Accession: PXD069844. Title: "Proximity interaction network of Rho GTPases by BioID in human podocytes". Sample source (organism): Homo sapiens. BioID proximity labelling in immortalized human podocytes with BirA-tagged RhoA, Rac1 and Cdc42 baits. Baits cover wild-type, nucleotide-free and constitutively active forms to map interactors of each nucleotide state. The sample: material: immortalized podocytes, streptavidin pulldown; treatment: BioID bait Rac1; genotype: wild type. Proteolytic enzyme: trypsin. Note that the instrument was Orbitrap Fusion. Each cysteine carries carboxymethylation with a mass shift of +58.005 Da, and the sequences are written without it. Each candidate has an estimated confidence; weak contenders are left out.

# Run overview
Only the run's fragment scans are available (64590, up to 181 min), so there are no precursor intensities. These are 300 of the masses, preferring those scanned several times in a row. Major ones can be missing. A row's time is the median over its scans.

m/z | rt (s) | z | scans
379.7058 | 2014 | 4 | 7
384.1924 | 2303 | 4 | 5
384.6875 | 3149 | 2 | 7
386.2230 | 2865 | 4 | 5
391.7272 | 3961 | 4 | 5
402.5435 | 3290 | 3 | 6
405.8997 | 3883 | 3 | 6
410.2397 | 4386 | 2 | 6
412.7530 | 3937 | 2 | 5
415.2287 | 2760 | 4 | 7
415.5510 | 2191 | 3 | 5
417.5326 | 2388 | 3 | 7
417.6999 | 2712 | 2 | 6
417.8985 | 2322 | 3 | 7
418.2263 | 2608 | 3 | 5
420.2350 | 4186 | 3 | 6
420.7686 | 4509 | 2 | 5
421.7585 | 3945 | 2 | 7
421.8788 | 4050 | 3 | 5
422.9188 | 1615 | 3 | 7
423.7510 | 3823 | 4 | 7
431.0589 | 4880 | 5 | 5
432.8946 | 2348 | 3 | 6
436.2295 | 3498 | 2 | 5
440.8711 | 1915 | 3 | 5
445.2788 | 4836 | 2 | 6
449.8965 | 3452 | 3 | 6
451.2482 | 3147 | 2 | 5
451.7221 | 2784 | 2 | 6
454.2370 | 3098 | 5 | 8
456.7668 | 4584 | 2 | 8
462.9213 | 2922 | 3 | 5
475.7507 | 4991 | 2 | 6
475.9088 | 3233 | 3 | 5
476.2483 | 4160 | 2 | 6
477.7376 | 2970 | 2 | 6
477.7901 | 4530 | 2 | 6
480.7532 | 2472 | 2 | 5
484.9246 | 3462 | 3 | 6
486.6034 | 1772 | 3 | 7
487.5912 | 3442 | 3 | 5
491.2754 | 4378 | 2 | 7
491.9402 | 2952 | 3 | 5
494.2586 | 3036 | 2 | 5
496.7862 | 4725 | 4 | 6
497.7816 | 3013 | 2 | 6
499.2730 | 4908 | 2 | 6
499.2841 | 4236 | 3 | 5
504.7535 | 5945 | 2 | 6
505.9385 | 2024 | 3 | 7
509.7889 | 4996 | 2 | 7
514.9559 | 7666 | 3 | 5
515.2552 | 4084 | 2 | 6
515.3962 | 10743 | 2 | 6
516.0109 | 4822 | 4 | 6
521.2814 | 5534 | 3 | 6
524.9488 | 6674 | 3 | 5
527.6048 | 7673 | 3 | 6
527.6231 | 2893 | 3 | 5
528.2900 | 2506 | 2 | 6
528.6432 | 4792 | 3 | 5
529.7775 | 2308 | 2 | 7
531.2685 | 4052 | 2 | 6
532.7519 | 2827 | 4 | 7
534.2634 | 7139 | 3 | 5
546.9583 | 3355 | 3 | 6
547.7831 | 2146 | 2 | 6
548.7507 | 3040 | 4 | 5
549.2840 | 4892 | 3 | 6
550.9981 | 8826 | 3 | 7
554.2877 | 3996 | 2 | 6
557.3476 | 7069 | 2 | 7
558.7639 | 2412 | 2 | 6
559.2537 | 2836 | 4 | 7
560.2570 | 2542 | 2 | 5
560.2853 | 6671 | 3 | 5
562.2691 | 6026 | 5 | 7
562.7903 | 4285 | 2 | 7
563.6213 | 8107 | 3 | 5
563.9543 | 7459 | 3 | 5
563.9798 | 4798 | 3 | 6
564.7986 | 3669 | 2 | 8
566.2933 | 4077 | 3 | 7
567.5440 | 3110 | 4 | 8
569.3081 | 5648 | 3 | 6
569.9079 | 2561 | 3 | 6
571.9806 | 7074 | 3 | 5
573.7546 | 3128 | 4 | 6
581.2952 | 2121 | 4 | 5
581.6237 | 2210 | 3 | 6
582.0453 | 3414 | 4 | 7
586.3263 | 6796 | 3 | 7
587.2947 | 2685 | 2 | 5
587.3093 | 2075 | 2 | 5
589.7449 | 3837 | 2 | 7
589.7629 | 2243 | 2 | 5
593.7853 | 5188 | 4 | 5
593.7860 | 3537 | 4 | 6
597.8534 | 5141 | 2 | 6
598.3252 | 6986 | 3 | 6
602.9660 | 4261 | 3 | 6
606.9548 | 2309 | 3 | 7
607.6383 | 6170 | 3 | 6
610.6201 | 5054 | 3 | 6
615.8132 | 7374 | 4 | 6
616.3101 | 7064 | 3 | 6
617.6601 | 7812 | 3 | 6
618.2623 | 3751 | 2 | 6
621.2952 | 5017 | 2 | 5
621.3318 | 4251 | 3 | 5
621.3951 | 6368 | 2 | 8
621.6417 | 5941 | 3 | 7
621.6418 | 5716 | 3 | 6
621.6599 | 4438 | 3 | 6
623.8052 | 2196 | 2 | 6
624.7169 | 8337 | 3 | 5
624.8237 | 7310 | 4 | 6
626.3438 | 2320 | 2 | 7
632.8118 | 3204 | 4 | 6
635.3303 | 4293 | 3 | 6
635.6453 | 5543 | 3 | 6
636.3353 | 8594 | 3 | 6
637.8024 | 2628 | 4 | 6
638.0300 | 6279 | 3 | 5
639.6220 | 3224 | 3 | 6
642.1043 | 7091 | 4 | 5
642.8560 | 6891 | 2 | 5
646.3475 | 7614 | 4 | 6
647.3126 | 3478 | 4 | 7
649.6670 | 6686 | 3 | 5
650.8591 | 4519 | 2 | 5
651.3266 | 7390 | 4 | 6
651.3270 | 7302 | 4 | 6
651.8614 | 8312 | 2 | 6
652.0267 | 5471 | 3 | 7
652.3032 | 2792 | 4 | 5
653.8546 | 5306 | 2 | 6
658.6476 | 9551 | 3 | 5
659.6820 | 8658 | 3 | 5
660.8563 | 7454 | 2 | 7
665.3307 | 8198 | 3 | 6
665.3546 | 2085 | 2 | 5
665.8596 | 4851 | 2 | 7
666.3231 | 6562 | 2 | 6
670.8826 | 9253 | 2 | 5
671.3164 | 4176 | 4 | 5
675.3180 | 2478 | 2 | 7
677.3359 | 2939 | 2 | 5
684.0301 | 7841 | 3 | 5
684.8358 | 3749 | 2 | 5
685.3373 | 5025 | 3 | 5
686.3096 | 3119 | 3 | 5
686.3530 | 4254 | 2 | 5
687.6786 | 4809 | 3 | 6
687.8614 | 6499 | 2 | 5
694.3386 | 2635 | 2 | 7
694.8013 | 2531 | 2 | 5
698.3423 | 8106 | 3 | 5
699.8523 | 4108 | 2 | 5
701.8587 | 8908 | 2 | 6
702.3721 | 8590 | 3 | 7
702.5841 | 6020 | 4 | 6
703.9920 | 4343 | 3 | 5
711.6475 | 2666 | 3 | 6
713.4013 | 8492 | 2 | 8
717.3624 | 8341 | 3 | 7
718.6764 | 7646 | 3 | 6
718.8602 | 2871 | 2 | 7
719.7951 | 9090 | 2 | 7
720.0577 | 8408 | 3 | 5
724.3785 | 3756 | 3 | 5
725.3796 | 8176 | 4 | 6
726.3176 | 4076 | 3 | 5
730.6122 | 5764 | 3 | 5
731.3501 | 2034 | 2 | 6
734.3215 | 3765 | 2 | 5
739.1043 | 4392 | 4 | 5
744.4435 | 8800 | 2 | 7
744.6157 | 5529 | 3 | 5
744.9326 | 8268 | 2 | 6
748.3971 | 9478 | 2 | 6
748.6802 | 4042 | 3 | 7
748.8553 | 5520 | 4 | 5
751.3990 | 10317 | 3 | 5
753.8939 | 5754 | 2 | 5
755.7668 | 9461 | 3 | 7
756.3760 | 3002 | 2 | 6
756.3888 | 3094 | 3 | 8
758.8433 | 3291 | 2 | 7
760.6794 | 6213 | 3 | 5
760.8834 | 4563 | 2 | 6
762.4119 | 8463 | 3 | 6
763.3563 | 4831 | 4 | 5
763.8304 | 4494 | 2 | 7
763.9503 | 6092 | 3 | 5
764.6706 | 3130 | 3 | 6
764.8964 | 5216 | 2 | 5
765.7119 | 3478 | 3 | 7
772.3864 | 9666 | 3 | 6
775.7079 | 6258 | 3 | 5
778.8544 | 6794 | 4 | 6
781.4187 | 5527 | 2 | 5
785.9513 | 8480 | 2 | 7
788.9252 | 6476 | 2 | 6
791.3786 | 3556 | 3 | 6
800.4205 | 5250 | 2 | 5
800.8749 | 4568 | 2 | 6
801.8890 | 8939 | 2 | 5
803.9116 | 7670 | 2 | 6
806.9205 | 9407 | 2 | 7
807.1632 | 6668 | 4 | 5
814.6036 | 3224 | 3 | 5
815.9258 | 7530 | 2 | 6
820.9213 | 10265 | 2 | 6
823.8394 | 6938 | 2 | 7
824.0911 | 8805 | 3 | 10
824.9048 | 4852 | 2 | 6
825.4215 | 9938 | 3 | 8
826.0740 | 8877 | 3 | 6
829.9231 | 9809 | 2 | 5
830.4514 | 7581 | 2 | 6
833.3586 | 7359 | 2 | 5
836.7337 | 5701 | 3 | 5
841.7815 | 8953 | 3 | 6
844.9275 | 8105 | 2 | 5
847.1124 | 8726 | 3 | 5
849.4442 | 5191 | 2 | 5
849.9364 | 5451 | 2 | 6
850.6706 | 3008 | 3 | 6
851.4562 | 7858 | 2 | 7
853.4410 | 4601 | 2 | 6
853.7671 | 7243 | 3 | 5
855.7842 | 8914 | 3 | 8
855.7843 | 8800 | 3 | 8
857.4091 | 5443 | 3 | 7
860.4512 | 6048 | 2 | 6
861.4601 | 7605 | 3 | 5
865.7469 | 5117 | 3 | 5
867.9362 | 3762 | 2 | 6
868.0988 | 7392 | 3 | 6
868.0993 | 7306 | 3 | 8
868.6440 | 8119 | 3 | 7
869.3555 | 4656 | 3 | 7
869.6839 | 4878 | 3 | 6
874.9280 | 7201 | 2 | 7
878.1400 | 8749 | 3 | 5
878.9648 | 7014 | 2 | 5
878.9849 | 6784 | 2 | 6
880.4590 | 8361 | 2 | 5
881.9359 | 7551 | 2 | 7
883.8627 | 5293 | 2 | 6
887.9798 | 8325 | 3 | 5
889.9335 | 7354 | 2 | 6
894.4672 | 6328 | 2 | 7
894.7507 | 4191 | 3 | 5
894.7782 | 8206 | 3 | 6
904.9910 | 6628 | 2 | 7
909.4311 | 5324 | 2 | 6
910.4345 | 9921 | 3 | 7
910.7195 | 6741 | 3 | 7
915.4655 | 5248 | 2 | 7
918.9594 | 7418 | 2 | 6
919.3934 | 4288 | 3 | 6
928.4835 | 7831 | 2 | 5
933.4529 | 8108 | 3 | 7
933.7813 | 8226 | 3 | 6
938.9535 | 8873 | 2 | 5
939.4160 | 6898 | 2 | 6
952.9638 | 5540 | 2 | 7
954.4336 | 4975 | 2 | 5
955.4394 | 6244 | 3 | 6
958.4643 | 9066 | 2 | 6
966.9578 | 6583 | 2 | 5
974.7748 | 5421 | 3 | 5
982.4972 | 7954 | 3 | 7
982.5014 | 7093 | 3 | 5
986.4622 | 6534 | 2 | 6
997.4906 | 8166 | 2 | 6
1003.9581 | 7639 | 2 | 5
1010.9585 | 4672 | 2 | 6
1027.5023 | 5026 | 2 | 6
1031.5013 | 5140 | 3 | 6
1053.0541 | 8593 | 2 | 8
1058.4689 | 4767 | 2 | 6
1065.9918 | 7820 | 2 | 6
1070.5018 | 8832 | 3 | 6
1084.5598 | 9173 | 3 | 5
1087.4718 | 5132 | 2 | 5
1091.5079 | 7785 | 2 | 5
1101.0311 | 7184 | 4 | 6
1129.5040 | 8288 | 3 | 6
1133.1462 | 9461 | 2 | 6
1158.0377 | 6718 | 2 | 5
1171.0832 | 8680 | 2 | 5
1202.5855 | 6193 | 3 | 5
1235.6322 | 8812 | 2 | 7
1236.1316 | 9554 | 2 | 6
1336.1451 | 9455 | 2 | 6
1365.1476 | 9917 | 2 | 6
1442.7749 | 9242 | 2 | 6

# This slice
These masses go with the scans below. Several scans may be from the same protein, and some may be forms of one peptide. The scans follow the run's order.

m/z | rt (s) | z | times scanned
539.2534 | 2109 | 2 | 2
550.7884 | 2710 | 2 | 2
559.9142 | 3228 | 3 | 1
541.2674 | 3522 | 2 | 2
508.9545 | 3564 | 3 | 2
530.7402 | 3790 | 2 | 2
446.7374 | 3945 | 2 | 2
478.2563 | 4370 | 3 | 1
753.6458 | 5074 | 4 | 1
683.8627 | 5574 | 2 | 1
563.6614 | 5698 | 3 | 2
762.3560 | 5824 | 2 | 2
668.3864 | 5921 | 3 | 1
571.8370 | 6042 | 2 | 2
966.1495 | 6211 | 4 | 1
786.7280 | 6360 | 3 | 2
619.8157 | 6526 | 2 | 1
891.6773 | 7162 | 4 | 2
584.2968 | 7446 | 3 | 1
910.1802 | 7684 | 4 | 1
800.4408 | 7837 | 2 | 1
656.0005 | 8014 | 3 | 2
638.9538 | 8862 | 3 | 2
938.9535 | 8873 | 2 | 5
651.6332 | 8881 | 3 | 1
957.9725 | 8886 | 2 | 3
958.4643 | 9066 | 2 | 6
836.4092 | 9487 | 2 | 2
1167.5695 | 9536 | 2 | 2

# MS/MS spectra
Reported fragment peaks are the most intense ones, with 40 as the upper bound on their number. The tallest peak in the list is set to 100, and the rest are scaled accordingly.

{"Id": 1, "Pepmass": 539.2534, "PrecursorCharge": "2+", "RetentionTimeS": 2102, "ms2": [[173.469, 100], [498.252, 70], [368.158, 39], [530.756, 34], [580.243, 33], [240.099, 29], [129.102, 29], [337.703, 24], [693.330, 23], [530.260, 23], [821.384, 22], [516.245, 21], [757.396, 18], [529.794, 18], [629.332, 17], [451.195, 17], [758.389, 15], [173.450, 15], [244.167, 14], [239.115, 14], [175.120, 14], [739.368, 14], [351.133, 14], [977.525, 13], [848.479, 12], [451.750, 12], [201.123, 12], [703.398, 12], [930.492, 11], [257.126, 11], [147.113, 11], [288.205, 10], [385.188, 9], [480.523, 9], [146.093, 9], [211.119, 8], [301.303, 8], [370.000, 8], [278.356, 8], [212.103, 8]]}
Peak identities:
mz,ion
175.120,y1
239.115,b2-H2O
240.099,b2-NH3
257.126,b2
368.158,b3-NH3
385.188,b3
451.195,y3
516.245,y4-CH4SO
530.260,precursor-H2O^2
580.243,y4
629.332,y5-CH4SO
693.330,y5
821.384,y6
Suggested sequence: QQQLEEM(ox)R 0.99

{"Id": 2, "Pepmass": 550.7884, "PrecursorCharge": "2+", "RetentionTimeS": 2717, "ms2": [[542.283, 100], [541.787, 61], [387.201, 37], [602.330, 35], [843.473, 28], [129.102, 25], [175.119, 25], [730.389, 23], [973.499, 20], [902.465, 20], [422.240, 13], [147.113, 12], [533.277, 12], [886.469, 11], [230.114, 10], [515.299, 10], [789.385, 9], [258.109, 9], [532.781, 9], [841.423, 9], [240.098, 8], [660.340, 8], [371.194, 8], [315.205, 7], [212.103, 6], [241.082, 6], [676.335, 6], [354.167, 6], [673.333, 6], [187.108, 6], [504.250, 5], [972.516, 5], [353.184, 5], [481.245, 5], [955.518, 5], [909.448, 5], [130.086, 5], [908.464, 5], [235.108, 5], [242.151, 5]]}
Peak identities:
mz,ion
175.119,y1
230.114,a2
240.098,b2-H2O
241.082,b2-NH3
242.151,internal-LQ
258.109,b2
353.184,b3-H2O
354.167,b3-NH3
371.194,b3
387.201,y3
422.240,y7^2
481.245,b4-H2O
515.299,y4
541.787,precursor-H2O^2
542.283,precursor-NH3^2
602.330,y5
730.389,y6
843.473,y7
972.516,y8
Suggested sequence: QELQSKPDR 0.99

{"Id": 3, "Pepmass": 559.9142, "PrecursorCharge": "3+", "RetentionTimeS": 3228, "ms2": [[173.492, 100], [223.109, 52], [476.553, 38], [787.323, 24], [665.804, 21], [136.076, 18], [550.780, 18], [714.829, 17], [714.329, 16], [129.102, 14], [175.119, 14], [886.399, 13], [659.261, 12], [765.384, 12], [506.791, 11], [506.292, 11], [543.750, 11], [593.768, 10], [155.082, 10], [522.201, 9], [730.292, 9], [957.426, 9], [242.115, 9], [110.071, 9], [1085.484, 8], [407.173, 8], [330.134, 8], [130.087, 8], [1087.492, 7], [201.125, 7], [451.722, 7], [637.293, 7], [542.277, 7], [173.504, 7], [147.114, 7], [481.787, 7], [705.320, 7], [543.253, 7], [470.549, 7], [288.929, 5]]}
Peak identities:
mz,ion
110.071,imm(H)
136.076,imm(Y)
155.082,internal-PG
175.119,y1
223.109,a2
242.115,internal-PGS
330.134,y5^2
407.173,y3
476.553,y15^3
522.201,y4
543.253,y11^2
593.768,y12^2
637.293,y13^2
659.261,y5
665.804,y14^2
705.320,y15-H2O^2
714.329,y15^2
714.829,y15^2+i
730.292,y6
787.323,y7
886.399,y8
957.426,y9
1085.484,y11
Suggested sequence: SYPGSTGAAVGAHDACR 0.99

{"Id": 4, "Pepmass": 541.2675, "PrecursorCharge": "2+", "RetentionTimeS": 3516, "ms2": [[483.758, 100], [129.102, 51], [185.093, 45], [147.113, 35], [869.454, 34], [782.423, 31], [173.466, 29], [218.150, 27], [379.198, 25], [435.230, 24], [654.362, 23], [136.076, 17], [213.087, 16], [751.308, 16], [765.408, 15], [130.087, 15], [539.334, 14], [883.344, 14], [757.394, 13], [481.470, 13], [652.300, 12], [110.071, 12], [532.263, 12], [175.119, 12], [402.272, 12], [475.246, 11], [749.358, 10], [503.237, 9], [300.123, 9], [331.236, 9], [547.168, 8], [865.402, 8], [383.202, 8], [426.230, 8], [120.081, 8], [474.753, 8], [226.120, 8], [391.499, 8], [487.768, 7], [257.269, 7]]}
Peak identities:
mz,ion
110.071,imm(H)
129.102,y1-H2O
130.087,y1-NH3
147.113,y1
185.093,a2
213.087,b2
218.150,y2
300.123,b3
331.236,y3
383.202,y7-NH3^2
402.272,y4
426.230,y8-H2O^2
435.230,y8^2
474.753,y9-H2O^2
475.246,y9-NH3^2
483.758,y9^2
532.263,precursor-H2O^2
539.334,y5
654.362,y6
751.308,b7
765.408,y7-NH3
782.423,y7
869.454,y8
Suggested sequence: DPSQDHALAK 0.99

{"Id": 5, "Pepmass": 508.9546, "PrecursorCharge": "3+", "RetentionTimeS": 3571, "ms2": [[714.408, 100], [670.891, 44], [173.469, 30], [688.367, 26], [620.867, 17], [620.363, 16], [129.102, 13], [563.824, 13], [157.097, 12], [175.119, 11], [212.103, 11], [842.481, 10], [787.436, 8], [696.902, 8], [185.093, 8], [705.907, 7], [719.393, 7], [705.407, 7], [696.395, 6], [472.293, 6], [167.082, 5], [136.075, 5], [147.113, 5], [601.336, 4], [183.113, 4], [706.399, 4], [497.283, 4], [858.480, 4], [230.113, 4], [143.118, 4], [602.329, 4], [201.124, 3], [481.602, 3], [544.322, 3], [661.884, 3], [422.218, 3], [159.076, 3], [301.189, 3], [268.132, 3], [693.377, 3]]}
Peak identities:
mz,ion
157.097,a2
167.082,b2-H2O
175.119,y1
183.113,internal-TV-H2O
185.093,b2
201.124,internal-TV
268.132,b3-H2O
563.824,y9^2
620.363,y10^2
620.867,y10^2+i
661.884,y11-H2O^2
670.891,y11^2
705.407,y12-H2O^2
705.907,y12-H2O^2+i
714.408,y12^2
842.481,y7
Suggested sequence: PSTLQRPQETVIR 0.99

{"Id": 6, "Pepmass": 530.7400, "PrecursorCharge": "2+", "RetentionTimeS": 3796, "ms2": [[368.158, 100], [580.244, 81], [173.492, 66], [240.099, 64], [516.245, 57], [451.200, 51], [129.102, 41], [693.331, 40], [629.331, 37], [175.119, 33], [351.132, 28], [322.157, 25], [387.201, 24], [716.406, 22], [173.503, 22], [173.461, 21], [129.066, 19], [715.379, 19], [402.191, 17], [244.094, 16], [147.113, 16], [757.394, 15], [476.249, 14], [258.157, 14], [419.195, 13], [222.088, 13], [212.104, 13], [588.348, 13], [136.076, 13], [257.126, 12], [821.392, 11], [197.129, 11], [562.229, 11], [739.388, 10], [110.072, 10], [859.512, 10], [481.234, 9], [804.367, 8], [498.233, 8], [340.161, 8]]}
Relative to scan 1, this peptide measures about 17.03 Da lighter. Shared peaks include scan 1's y1, y3, y4, y5 and y6. Shifted by that mass: scan 1's b2 to 240.099, b3 to 368.158.
Peak identities:
mz,ion
175.119,y1
212.104,a2
222.088,b2-H2O
240.099,b2
257.126,internal-QQ
258.157,y2-CH4SO
322.157,y2
340.161,a3
351.132,b3-NH3
368.158,b3
387.201,y3-CH4SO
402.191,y6-H2O^2
451.200,y3
516.245,y4-CH4SO
562.229,y4-H2O
580.244,y4
629.331,y5-CH4SO
693.331,y5
804.367,y6-NH3
821.392,y6
Suggested sequence: (pyro)-QQQLEEM(ox)R 0.99

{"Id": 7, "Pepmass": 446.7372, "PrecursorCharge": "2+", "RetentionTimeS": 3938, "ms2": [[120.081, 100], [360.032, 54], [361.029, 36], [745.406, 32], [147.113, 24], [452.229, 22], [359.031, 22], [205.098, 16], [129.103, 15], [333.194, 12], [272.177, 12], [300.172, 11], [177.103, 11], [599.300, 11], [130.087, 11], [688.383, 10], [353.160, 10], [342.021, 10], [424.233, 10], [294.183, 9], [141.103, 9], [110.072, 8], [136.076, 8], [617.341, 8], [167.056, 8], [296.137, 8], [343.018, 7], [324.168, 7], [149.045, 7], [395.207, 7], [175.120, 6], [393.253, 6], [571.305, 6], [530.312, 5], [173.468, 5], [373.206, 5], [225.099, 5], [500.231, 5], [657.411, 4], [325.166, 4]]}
Peak identities:
mz,ion
110.072,imm(H)
120.081,imm(F)
129.103,y1-H2O
130.087,y1-NH3
147.113,y1
177.103,a2
205.098,b2
225.099,internal-SH
294.183,y2
296.137,internal-ASH
300.172,y5-H2O^2
324.168,internal-SHV
353.160,internal-GASH
373.206,y7^2
393.253,y3
395.207,internal-ASHV
500.231,b5
530.312,y4
571.305,a6
599.300,b6
617.341,y5
688.383,y6
745.406,y7
Suggested sequence: FGASHVFK 0.99

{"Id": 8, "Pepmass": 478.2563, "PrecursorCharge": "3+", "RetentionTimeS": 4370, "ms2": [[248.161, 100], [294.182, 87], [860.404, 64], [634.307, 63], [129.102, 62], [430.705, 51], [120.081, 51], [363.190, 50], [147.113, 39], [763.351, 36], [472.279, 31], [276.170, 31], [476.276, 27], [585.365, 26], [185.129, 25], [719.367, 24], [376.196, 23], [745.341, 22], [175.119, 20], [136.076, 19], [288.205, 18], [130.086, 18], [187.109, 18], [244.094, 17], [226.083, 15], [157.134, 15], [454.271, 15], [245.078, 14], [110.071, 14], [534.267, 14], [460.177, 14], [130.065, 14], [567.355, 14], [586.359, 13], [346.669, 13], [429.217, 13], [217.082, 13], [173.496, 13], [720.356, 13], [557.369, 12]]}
Peak identities:
mz,ion
129.102,y1-H2O
130.086,y1-NH3
147.113,y1
248.161,y2
363.190,y3
454.271,b4-H2O
472.279,b4
476.276,y4
557.369,a5
567.355,b5-H2O
585.365,b5
719.367,y6
Suggested sequence: KLTELENELN(deam)TK 0.99

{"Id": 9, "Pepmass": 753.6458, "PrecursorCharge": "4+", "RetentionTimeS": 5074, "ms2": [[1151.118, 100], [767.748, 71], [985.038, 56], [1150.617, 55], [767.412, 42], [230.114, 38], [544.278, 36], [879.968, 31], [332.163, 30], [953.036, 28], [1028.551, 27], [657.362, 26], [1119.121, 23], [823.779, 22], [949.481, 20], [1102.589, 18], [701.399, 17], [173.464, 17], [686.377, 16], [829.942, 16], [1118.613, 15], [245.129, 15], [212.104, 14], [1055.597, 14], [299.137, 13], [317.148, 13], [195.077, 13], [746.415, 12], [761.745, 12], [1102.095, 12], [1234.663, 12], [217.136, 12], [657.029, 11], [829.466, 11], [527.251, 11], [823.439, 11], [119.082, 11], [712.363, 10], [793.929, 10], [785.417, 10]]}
Peak identities:
mz,ion
212.104,b2-H2O
217.136,internal-PF-CO
230.114,b2
245.129,internal-PF
299.137,b3-H2O
317.148,b3
332.163,internal-PFS
527.251,b5-NH3
544.278,b5
657.029,y17^3
657.362,y11-NH3^2
701.399,y6
712.363,b7
767.412,y20^3
767.748,y20^3+i
785.417,y13-NH3^2
793.929,y13^2
823.439,y22^3
823.779,y22^3+i
879.968,y15^2
953.036,y17-CH4SO^2
985.038,y17^2
1028.551,y18^2
1055.597,y9
1102.095,y19^2
1102.589,y19^2+i
1118.613,y20-CH4SO^2
1119.121,y20-CH4SO^2+i
1150.617,y20^2
1151.118,y20^2+i
1234.663,y22^2
Suggested sequence: TQSLNPAPFSPLTAQQM(ox)KPEKPSTLQR 0.90

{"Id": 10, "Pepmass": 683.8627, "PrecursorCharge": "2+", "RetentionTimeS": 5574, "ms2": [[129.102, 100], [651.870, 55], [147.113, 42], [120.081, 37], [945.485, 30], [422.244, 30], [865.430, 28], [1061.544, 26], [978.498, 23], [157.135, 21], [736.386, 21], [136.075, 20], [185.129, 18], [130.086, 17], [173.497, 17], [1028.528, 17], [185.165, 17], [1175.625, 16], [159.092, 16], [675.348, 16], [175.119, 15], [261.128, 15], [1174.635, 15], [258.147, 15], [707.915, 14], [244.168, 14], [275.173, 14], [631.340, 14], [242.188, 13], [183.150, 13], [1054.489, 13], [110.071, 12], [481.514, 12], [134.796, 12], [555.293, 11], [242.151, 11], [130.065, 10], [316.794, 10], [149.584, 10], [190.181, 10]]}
Peak identities:
mz,ion
120.081,imm(F)
129.102,y1-H2O
130.086,y1-NH3
147.113,y1
159.092,imm(W)
242.188,b2
258.147,y2-NH3
275.173,y2
422.244,y3
631.340,b5
651.870,precursor-CH4SO^2
675.348,precursor-NH3^2
736.386,y5
865.430,y6
945.485,b7
978.498,y7
1061.544,y8-CH4SO
1174.635,y9-CH4SO
Suggested sequence: KLM(ox)LEWQFQK 0.99

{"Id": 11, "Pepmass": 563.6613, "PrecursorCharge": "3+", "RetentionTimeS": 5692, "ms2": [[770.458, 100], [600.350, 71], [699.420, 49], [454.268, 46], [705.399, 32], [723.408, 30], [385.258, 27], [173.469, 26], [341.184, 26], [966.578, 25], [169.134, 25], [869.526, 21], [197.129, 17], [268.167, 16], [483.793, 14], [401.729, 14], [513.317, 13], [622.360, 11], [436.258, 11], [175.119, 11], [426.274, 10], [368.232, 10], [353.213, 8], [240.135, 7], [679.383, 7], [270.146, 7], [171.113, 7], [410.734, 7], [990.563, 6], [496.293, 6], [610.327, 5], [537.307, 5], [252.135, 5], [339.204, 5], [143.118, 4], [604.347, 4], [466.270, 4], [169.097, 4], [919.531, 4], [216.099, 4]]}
Peak identities:
mz,ion
169.097,internal-PA
169.134,internal-PV-CO
171.113,a2
175.119,y1
197.129,internal-PV
216.099,internal-SQ
240.135,internal-PAA
252.135,b3-H2O
268.167,internal-PVA
270.146,b3
339.204,internal-QPI
341.184,b4
368.232,y3-NH3
385.258,y3
426.274,a5
436.258,b5-H2O
454.268,b5
466.270,internal-PATPV
483.793,y9^2
496.293,y4-NH3
513.317,y4
537.307,internal-PATPVA
600.350,y5
604.347,b7-H2O
622.360,b7
699.420,y6
705.399,b8-H2O
723.408,b8
770.458,y7
869.526,y8
919.531,b10
966.578,y9
990.563,b11
Suggested sequence: TPAAIPATPVAVSQPIR 0.98

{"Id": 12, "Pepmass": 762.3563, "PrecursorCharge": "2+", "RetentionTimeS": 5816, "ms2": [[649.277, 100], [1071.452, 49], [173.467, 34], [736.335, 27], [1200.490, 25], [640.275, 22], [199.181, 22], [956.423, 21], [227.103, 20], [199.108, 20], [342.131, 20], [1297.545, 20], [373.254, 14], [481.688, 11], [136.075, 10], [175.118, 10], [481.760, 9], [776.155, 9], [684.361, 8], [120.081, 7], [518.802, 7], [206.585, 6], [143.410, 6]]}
Peak identities:
mz,ion
136.075,imm(Y)
175.118,y1
199.108,internal-PE-CO
199.181,a2
227.103,internal-PE
342.131,internal-PED
373.254,y3
640.275,y11-H2O^2
649.277,y11^2
736.335,y6
956.423,y8
1071.452,y9
1200.490,y10
1297.545,y11
Suggested sequence: LLPEDGYSCDVVR 0.99

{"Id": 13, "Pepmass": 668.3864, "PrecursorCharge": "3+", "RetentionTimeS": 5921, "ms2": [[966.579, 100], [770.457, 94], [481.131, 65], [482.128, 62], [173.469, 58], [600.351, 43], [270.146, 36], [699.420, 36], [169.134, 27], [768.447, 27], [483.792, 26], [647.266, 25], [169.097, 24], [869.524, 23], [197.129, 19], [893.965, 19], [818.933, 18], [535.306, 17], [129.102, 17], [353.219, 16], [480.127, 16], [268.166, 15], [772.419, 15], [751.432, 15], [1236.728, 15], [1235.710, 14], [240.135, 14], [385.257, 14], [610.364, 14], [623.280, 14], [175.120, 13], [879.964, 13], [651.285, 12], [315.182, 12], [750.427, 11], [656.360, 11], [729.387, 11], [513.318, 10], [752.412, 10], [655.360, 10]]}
Relative to scan 11, this peptide measures about 314.18 Da heavier. Recurring here: that scan's y3, y4, y5, y6, y7, y8, y9 and y9^2. Shifted by that mass: scan 11's b4 to 655.360 (b6 here), b5 to 768.447 (b7 here).
Peak identities:
mz,ion
169.097,internal-PA
169.134,internal-PV-CO
175.120,y1
197.129,internal-PV
240.135,internal-PAA
268.166,internal-PVA
270.146,internal-TPA
315.182,b2
353.219,internal-PAAI
385.257,y3
483.792,y9^2
513.318,y4
600.351,y5
655.360,b6
699.420,y6
750.427,b7-H2O
768.447,b7
770.457,y7
869.524,y8
966.579,y9
1235.710,y12
Suggested sequence: WKTPAAIPATPVAVSQPIR 0.99

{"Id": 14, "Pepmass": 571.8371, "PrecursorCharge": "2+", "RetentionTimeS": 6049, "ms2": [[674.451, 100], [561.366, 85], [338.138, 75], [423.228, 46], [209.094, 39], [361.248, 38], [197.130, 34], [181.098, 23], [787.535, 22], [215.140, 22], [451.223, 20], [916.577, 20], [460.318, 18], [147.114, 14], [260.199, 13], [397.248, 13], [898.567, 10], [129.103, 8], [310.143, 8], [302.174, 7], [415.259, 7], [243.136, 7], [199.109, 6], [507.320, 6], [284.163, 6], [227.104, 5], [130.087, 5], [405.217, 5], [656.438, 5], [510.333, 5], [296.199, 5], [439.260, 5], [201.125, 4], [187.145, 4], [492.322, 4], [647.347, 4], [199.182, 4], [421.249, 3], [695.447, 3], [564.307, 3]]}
Peak identities:
mz,ion
129.103,y1-H2O
130.087,y1-NH3
147.114,y1
187.145,internal-IT-CO
197.130,internal-IT-H2O
199.109,a2
201.125,internal-TV
209.094,b2-H2O
215.140,internal-IT
227.104,b2
243.136,internal-EI
260.199,y2
284.163,internal-TVT-H2O
302.174,internal-TVT
338.138,b3-H2O
361.248,y3
415.259,internal-ITVT
451.223,b4-H2O
460.318,y4
507.320,y9^2
561.366,y5
564.307,b5-H2O
656.438,y6-H2O
674.451,y6
787.535,y7
898.567,y8-H2O
916.577,y8
Suggested sequence: EPEIITVTLK 0.99

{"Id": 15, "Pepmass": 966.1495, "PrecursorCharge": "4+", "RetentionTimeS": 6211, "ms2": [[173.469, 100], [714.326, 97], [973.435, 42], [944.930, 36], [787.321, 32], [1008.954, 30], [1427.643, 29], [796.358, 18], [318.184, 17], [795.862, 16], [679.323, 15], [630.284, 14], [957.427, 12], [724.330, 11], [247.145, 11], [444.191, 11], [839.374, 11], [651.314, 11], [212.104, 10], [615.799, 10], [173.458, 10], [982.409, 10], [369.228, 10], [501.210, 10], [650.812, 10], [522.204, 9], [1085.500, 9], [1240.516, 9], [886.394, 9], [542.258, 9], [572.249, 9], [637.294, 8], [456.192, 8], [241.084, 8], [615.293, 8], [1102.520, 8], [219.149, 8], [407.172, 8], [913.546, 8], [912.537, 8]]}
Relative to scan 3, the neutral mass is about 2183.85 Da heavier. Shared peaks include that scan's y3, y4, y7, y8, y9, y11, y13^2 and y15^2.
Peak identities:
mz,ion
212.104,internal-PN
219.149,a2
247.145,b2
318.184,b3
407.172,y3
444.191,y14^3
522.204,y4
630.284,y19^3
637.294,y13^2
714.326,y15^2
724.330,b6
787.321,y7
795.862,y16^2
796.358,y16^2+i
839.374,y17^2
886.394,y8
944.930,y19^2
957.427,y9
973.435,y20^2
982.409,b8
1008.954,y21^2
1085.500,y11
1240.516,b10
1427.643,y15
Suggested sequence: FVAYNEEEEEEDCSLAGPNSYPGSTGAAVGAHDACR 0.99

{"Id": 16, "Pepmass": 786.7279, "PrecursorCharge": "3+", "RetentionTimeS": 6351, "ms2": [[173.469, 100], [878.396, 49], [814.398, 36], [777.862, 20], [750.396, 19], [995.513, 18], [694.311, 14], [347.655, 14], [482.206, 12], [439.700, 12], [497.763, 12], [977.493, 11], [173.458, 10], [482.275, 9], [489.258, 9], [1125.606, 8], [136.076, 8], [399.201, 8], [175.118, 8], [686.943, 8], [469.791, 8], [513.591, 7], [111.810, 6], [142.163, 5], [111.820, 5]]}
Peak identities:
mz,ion
136.076,imm(Y)
175.118,y1
347.655,y5^2
439.700,y7^2
497.763,b10-H2O^2
694.311,y5
878.396,y7
995.513,b10-NH3
1125.606,b11
Suggested sequence: QGAIYHGLATLLNQPSPM(ox)M(ox)QR 0.60

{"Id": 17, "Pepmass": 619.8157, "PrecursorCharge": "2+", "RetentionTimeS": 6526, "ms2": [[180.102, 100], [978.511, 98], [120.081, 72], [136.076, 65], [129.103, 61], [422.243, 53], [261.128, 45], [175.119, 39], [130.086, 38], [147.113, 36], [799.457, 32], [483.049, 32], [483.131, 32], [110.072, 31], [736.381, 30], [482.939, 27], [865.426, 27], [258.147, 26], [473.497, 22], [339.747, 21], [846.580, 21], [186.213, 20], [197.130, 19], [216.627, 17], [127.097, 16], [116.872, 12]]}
Relative to scan 10, this peptide measures about 128.09 Da lighter. Recurring here: scan 10's y1, y3, y5, y6 and y7.
Peak identities:
mz,ion
120.081,imm(F)
129.103,y1-H2O
130.086,y1-NH3
147.113,y1
197.130,b2-CH4SO
258.147,y2-NH3
261.128,b2
422.243,y3
736.381,y5
865.426,y6
978.511,y7
Suggested sequence: LM(ox)LEWQFQK 0.99

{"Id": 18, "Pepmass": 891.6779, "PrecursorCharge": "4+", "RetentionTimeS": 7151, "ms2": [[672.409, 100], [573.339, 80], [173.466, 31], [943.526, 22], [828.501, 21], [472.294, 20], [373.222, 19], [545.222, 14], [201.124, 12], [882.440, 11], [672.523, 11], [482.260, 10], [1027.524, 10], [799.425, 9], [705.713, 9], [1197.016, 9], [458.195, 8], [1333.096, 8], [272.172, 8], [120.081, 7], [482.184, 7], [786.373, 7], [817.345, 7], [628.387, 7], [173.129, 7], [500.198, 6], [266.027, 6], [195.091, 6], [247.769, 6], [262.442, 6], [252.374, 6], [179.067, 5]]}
Peak identities:
mz,ion
120.081,imm(F)
201.124,a2
272.172,y2
373.222,y3
458.195,b4
472.294,y4
545.222,b5
573.339,y5
672.409,y6
786.373,b7
828.501,y8
882.440,b8-NH3
943.526,y9
Suggested sequence: LDDNSIQLFGPGIQPHHCDLTNM(ox)DGVVTVTPR 0.90

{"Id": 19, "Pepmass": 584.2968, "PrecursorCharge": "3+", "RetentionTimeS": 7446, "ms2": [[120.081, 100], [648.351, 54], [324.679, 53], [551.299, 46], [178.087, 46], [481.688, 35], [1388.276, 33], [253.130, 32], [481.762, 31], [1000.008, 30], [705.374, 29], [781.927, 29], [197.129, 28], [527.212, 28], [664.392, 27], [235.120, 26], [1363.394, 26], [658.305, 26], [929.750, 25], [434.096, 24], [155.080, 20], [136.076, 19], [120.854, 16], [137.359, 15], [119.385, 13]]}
Peak identities:
mz,ion
120.081,imm(F)
235.120,y2-H2O
253.130,y2
324.679,y6^2
527.212,b5-H2O
551.299,y5
648.351,y6
658.305,b6
705.374,y7
Suggested sequence: LDDNSIQLFGPGIQPH 0.90

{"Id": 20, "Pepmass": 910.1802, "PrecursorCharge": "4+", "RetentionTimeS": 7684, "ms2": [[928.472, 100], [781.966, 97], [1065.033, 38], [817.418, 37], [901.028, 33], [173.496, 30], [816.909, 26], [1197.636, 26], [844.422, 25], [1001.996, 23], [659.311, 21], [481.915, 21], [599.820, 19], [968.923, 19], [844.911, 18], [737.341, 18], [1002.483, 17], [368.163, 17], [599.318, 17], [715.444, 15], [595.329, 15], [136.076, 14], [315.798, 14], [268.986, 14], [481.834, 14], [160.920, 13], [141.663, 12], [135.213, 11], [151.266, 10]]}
Peak identities:
mz,ion
136.076,imm(Y)
599.318,y10^2
599.820,y10^2+i
659.311,internal-PAFLDD
844.422,y14^2
928.472,y16^2
1001.996,y17^2
1002.483,b8
1197.636,y10
Suggested sequence: YLVHCLQSELNNYM(ox)PAFLDDPEENSLQRPK 0.60

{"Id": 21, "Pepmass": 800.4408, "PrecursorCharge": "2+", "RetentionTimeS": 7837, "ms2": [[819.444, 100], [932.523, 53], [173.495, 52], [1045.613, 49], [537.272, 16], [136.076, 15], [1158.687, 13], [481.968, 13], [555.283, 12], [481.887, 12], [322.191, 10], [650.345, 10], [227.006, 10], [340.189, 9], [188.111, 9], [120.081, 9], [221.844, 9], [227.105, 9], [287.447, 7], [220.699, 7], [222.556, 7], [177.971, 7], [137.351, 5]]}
Peak identities:
mz,ion
120.081,imm(F)
227.105,internal-PE
322.191,y2
340.189,internal-PEL
537.272,b6-H2O
555.283,b6
819.444,y7
932.523,y8
1045.613,y9
1158.687,y10
Suggested sequence: ASGPELILPASIEFR 0.90

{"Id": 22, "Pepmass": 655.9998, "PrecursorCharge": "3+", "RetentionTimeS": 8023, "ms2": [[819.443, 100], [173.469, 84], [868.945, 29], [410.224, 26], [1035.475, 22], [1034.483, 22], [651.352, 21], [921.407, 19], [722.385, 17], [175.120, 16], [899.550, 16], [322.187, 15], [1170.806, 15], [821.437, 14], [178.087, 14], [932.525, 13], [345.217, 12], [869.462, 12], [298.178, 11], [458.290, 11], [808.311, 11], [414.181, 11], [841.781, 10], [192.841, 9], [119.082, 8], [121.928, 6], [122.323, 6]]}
Compared with scan 21, the neutral mass is about 366.11 Da heavier. Shared peaks include that scan's y2, y7 and y8. Moved by the same mass: scan 21's b6 to 921.407 (b9 here).
Peak identities:
mz,ion
175.120,y1
322.187,y2
410.224,y7^2
651.352,y5
722.385,y6
808.311,b8
819.443,y7
868.945,y16^2
921.407,b9
932.525,y8
1034.483,b10
Suggested sequence: TQDASGPELILPASIEFR + a sodium ion in place of a proton (+21.982 Da) (site open) 0.90

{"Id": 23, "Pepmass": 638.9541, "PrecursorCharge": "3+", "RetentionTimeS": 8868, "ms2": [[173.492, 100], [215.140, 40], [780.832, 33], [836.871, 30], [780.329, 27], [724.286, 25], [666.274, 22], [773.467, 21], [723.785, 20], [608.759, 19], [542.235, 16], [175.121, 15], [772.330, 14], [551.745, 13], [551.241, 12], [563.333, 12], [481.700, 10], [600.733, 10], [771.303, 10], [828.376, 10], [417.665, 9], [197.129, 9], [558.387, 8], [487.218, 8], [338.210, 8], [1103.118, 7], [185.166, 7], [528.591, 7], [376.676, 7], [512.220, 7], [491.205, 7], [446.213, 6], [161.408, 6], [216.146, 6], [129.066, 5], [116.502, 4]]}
Peak identities:
mz,ion
175.121,y1
215.140,a2
338.210,b3-H2O
542.235,y8-H2O^2
551.241,y8^2
551.745,y8^2+i
563.333,y4
608.759,y9^2
666.274,y10^2
723.785,y11^2
724.286,y11^2+i
773.467,y6
780.329,y12^2
780.832,y12^2+i
836.871,y13^2
Suggested sequence: EIILDDDECPLQIFR with a calcium ion in place of two protons (+37.947 Da) (unlocalised) 0.90

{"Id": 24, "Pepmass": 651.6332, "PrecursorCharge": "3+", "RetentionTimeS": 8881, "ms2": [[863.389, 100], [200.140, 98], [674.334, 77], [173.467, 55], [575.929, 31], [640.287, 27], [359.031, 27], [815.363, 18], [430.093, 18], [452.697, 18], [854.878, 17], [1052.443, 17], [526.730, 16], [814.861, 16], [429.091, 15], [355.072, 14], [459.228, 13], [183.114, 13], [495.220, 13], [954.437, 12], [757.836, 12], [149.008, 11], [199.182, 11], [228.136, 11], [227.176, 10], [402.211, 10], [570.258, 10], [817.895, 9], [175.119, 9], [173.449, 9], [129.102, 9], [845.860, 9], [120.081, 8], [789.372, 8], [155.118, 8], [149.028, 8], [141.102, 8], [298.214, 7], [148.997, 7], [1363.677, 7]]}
Peak identities:
mz,ion
120.081,imm(F)
175.119,y1
200.140,a2
228.136,b2
575.929,y14^3
674.334,y5
757.836,y12^2
814.861,y13^2
815.363,y13^2+i
854.878,y14-NH3^2
863.389,y14^2
Suggested sequence: NIPNGLQEFLDPLCQR with a calcium ion in place of two protons (+37.947 Da) (unlocalised) 0.40

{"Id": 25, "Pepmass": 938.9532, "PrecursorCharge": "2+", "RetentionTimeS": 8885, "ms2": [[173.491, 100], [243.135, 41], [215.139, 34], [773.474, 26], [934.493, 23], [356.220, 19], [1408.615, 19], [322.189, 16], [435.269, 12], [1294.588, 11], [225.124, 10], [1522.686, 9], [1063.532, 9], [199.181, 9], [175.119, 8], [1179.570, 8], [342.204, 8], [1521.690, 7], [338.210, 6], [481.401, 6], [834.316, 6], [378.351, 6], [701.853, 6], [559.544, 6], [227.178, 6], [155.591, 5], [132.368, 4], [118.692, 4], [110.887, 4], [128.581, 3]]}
Peak identities:
mz,ion
175.119,y1
199.181,internal-II-CO
215.139,a2
225.124,b2-H2O
227.178,internal-II
243.135,b2
322.189,y2
338.210,b3-H2O
342.204,internal-ILD
356.220,b3
435.269,y3
773.474,y6
934.493,y7
1063.532,y8
1408.615,y11
1521.690,y12
1522.686,y12+i
Suggested sequence: EIILDDDECPLQIFR 0.99

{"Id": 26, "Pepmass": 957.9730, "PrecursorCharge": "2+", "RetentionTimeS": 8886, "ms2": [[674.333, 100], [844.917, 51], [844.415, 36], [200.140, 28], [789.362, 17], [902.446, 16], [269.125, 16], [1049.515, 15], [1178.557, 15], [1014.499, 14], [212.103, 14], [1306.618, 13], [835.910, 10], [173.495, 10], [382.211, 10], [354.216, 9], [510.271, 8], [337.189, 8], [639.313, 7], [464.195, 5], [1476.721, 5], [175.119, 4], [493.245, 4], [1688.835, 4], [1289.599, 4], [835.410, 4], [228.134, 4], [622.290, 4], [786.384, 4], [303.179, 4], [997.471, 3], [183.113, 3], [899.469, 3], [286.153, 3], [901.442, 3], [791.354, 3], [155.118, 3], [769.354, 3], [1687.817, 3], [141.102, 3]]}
Peak identities:
mz,ion
175.119,y1
200.140,a2
212.103,internal-PN
228.134,b2
269.125,internal-PNG
286.153,y2-NH3
303.179,y2
382.211,internal-IPNG
464.195,y3
510.271,internal-PNGLQ
639.313,internal-PNGLQE
674.333,y5
789.362,y6
835.410,y14-H2O^2
844.415,y14^2
844.917,y14^2+i
902.446,y7
1049.515,y8
1178.557,y9
1289.599,y10-NH3
1306.618,y10
1476.721,y12
1687.817,y14
1688.835,y14+i
Suggested sequence: NIPNGLQEFLDPLCQR 0.99

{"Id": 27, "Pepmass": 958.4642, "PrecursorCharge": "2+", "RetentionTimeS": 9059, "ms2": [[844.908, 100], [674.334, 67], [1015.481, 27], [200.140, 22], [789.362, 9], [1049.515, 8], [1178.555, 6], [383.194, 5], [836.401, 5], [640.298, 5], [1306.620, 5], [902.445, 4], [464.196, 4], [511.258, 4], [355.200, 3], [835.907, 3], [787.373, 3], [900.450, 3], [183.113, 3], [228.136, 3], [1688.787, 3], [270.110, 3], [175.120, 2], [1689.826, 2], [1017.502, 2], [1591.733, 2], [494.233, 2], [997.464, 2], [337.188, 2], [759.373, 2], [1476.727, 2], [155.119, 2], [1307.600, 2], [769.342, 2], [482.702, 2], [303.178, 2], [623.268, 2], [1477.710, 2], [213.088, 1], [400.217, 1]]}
Compared with scan 26, the neutral mass is about 0.98 Da heavier. Shared peaks include scan 26's y3, y5, y6, y7, y8, y9, y10 and y12. Shifted by that mass, divided by the ion's charge: that scan's y14^2 to 844.908.
Peak identities:
mz,ion
175.120,y1
200.140,a2
213.088,internal-PN(deam)
228.136,b2
270.110,internal-PN(deam)G
303.178,y2
383.194,internal-IPN(deam)G
464.196,y3
511.258,internal-PN(deam)GLQ
640.298,internal-PN(deam)GLQE
674.334,y5
787.373,y13-H2O^2
789.362,y6
835.907,y14-H2O^2
836.401,y14-NH3^2
844.908,y14^2
902.445,y7
997.464,b9-NH3
1049.515,y8
1178.555,y9
1306.620,y10
1476.727,y12
Suggested sequence: NIPN(deam)GLQEFLDPLCQR 0.95

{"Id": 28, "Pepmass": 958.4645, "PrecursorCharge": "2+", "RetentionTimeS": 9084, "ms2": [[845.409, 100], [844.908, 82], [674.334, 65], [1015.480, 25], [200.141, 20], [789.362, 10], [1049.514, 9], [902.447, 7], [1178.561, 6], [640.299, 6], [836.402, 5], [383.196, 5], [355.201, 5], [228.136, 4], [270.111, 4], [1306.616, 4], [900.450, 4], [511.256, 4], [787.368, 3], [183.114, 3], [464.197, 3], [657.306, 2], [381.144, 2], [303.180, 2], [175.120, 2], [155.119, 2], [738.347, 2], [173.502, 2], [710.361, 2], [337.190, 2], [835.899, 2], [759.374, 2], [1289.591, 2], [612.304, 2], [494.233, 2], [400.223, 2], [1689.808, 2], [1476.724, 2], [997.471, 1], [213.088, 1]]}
Same precursor as scan 27 and at about the same time. Recurring here: that scan's y5, y6, y7, y8, y9, y10, y12 and y14^2.
Peak identities:
mz,ion
175.120,y1
200.141,a2
213.088,internal-PN(deam)
228.136,b2
270.111,internal-PN(deam)G
303.180,y2
383.196,internal-IPN(deam)G
464.197,y3
511.256,internal-PN(deam)GLQ
640.299,internal-PN(deam)GLQE
657.306,y5-NH3
674.334,y5
710.361,y11^2
787.368,y13-H2O^2
789.362,y6
835.899,y14-H2O^2
836.402,y14-NH3^2
844.908,y14^2
845.409,y14^2+i
902.447,y7
997.471,b9-NH3
1049.514,y8
1178.561,y9
1289.591,y10-NH3
1306.616,y10
1476.724,y12
Suggested sequence: NIPN(deam)GLQEFLDPLCQR 0.98

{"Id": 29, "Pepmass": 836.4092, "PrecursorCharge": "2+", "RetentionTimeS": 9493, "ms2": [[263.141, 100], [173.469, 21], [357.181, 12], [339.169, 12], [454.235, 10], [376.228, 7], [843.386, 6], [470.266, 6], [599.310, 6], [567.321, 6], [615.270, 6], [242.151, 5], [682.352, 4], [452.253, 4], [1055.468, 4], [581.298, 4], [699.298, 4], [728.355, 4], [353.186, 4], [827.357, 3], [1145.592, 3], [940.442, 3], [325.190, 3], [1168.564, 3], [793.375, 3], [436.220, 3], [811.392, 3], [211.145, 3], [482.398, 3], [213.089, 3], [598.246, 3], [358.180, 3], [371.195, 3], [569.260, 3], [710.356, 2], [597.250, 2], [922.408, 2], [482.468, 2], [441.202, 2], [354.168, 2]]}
Peak identities:
mz,ion
211.145,internal-LP
213.089,internal-DP
242.151,internal-QL
263.141,y2
339.169,b3-H2O
353.186,internal-QLE-H2O
357.181,b3
371.195,internal-QLE
376.228,y3
441.202,internal-DPDL
452.253,b4-H2O
454.235,internal-PDLQ
470.266,b4
567.321,internal-PDLQL
581.298,b5-H2O
599.310,b5
728.355,b6
843.386,b7
940.442,b8
1055.468,b9
Suggested sequence: EVQLEEDPDLQLPF 0.99

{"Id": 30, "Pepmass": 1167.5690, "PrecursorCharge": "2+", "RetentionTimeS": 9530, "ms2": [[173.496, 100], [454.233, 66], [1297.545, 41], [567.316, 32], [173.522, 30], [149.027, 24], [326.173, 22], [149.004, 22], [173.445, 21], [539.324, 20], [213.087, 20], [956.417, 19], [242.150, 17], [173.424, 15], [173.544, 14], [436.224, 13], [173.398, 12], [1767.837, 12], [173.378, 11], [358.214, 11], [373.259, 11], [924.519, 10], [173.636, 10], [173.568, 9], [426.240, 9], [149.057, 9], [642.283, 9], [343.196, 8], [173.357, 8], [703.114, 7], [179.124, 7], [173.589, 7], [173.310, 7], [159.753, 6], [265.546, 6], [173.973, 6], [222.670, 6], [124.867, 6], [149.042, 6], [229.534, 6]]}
Relative to scan 12, the neutral mass is about 810.43 Da heavier. Shared peaks include that scan's y3, y8 and y11.
Peak identities:
mz,ion
213.087,b2
326.173,b3
358.214,internal-LPF
373.259,y3
426.240,a4
436.224,b4-H2O
454.233,b4
539.324,a5
567.316,b5
924.519,b8
956.417,y8
1297.545,y11
1767.837,y15
Suggested sequence: PDLQLPFLLPEDGYSCDVVR 0.90

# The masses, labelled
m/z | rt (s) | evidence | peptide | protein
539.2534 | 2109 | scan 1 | QQQLEEM(ox)R | AFDN
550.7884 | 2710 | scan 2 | QELQSKPDR | AFDN
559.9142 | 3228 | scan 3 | SYPGSTGAAVGAHDACR | AFDN
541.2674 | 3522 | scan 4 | DPSQDHALAK | AFDN
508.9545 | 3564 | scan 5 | PSTLQRPQETVIR | AFDN
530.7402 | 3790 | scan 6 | (pyro)-QQQLEEM(ox)R | AFDN
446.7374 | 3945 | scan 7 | FGASHVFK | AFDN
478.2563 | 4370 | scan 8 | KLTELENELN(deam)TK | AFDN
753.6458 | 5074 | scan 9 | TQSLNPAPFSPLTAQQM(ox)KPEKPSTLQR | AFDN
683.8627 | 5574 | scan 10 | KLM(ox)LEWQFQK | AFDN
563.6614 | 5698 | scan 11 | TPAAIPATPVAVSQPIR | AFDN
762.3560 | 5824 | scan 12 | LLPEDGYSCDVVR | AFDN
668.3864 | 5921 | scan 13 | WKTPAAIPATPVAVSQPIR | AFDN
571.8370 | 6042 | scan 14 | EPEIITVTLK | AFDN
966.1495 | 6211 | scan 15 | FVAYNEEEEEEDCSLAGPNSYPGSTGAAVGAHDACR | AFDN
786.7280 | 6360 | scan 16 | QGAIYHGLATLLNQPSPM(ox)M(ox)QR (uncertain) | AFDN, if the peptide is right
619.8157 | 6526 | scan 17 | LM(ox)LEWQFQK | AFDN
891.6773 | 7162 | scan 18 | LDDNSIQLFGPGIQPHHCDLTNM(ox)DGVVTVTPR | AFDN
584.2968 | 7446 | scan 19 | LDDNSIQLFGPGIQPH | AFDN
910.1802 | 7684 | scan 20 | YLVHCLQSELNNYM(ox)PAFLDDPEENSLQRPK (uncertain) | AFDN, if the peptide is right
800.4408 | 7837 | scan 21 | ASGPELILPASIEFR | AFDN
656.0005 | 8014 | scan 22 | TQDASGPELILPASIEFR and a sodium ion in place of a proton (+21.982 Da), position not fixed by the fragments | AFDN
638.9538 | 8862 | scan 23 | EIILDDDECPLQIFR with a calcium ion in place of two protons (+37.947 Da); the site is not settled | AFDN
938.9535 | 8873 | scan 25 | EIILDDDECPLQIFR | AFDN
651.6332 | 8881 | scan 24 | NIPNGLQEFLDPLCQR + a calcium ion in place of two protons (+37.947 Da) (site open) (only a guess) | AFDN, if the peptide is right
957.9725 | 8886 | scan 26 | NIPNGLQEFLDPLCQR | AFDN
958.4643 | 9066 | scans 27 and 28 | NIPN(deam)GLQEFLDPLCQR | AFDN
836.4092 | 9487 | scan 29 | EVQLEEDPDLQLPF | AFDN
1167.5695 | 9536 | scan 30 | PDLQLPFLLPEDGYSCDVVR | AFDN

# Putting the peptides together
- Scans 1, 2, 3, 4, 5, 6, 7, 8, 9, 10, 11, 12, 13, 14, 15, 17, 18, 19, 21, 22, 23, 25, 26, 27, 28, 29 and 30: 23 peptides of Afadin (AFDN, P55196). These scans cover residues 316-330, 433-464, 491-498, 501-510, 591-608, 920-962, 1004-1013, 1343-1361, 1446-1479, 1541-1549, 1559-1568, 1613-1620, 1730-1765 and 1813-1824 of its 1824 residues. Scans 16, 20 and 24 may belong here too.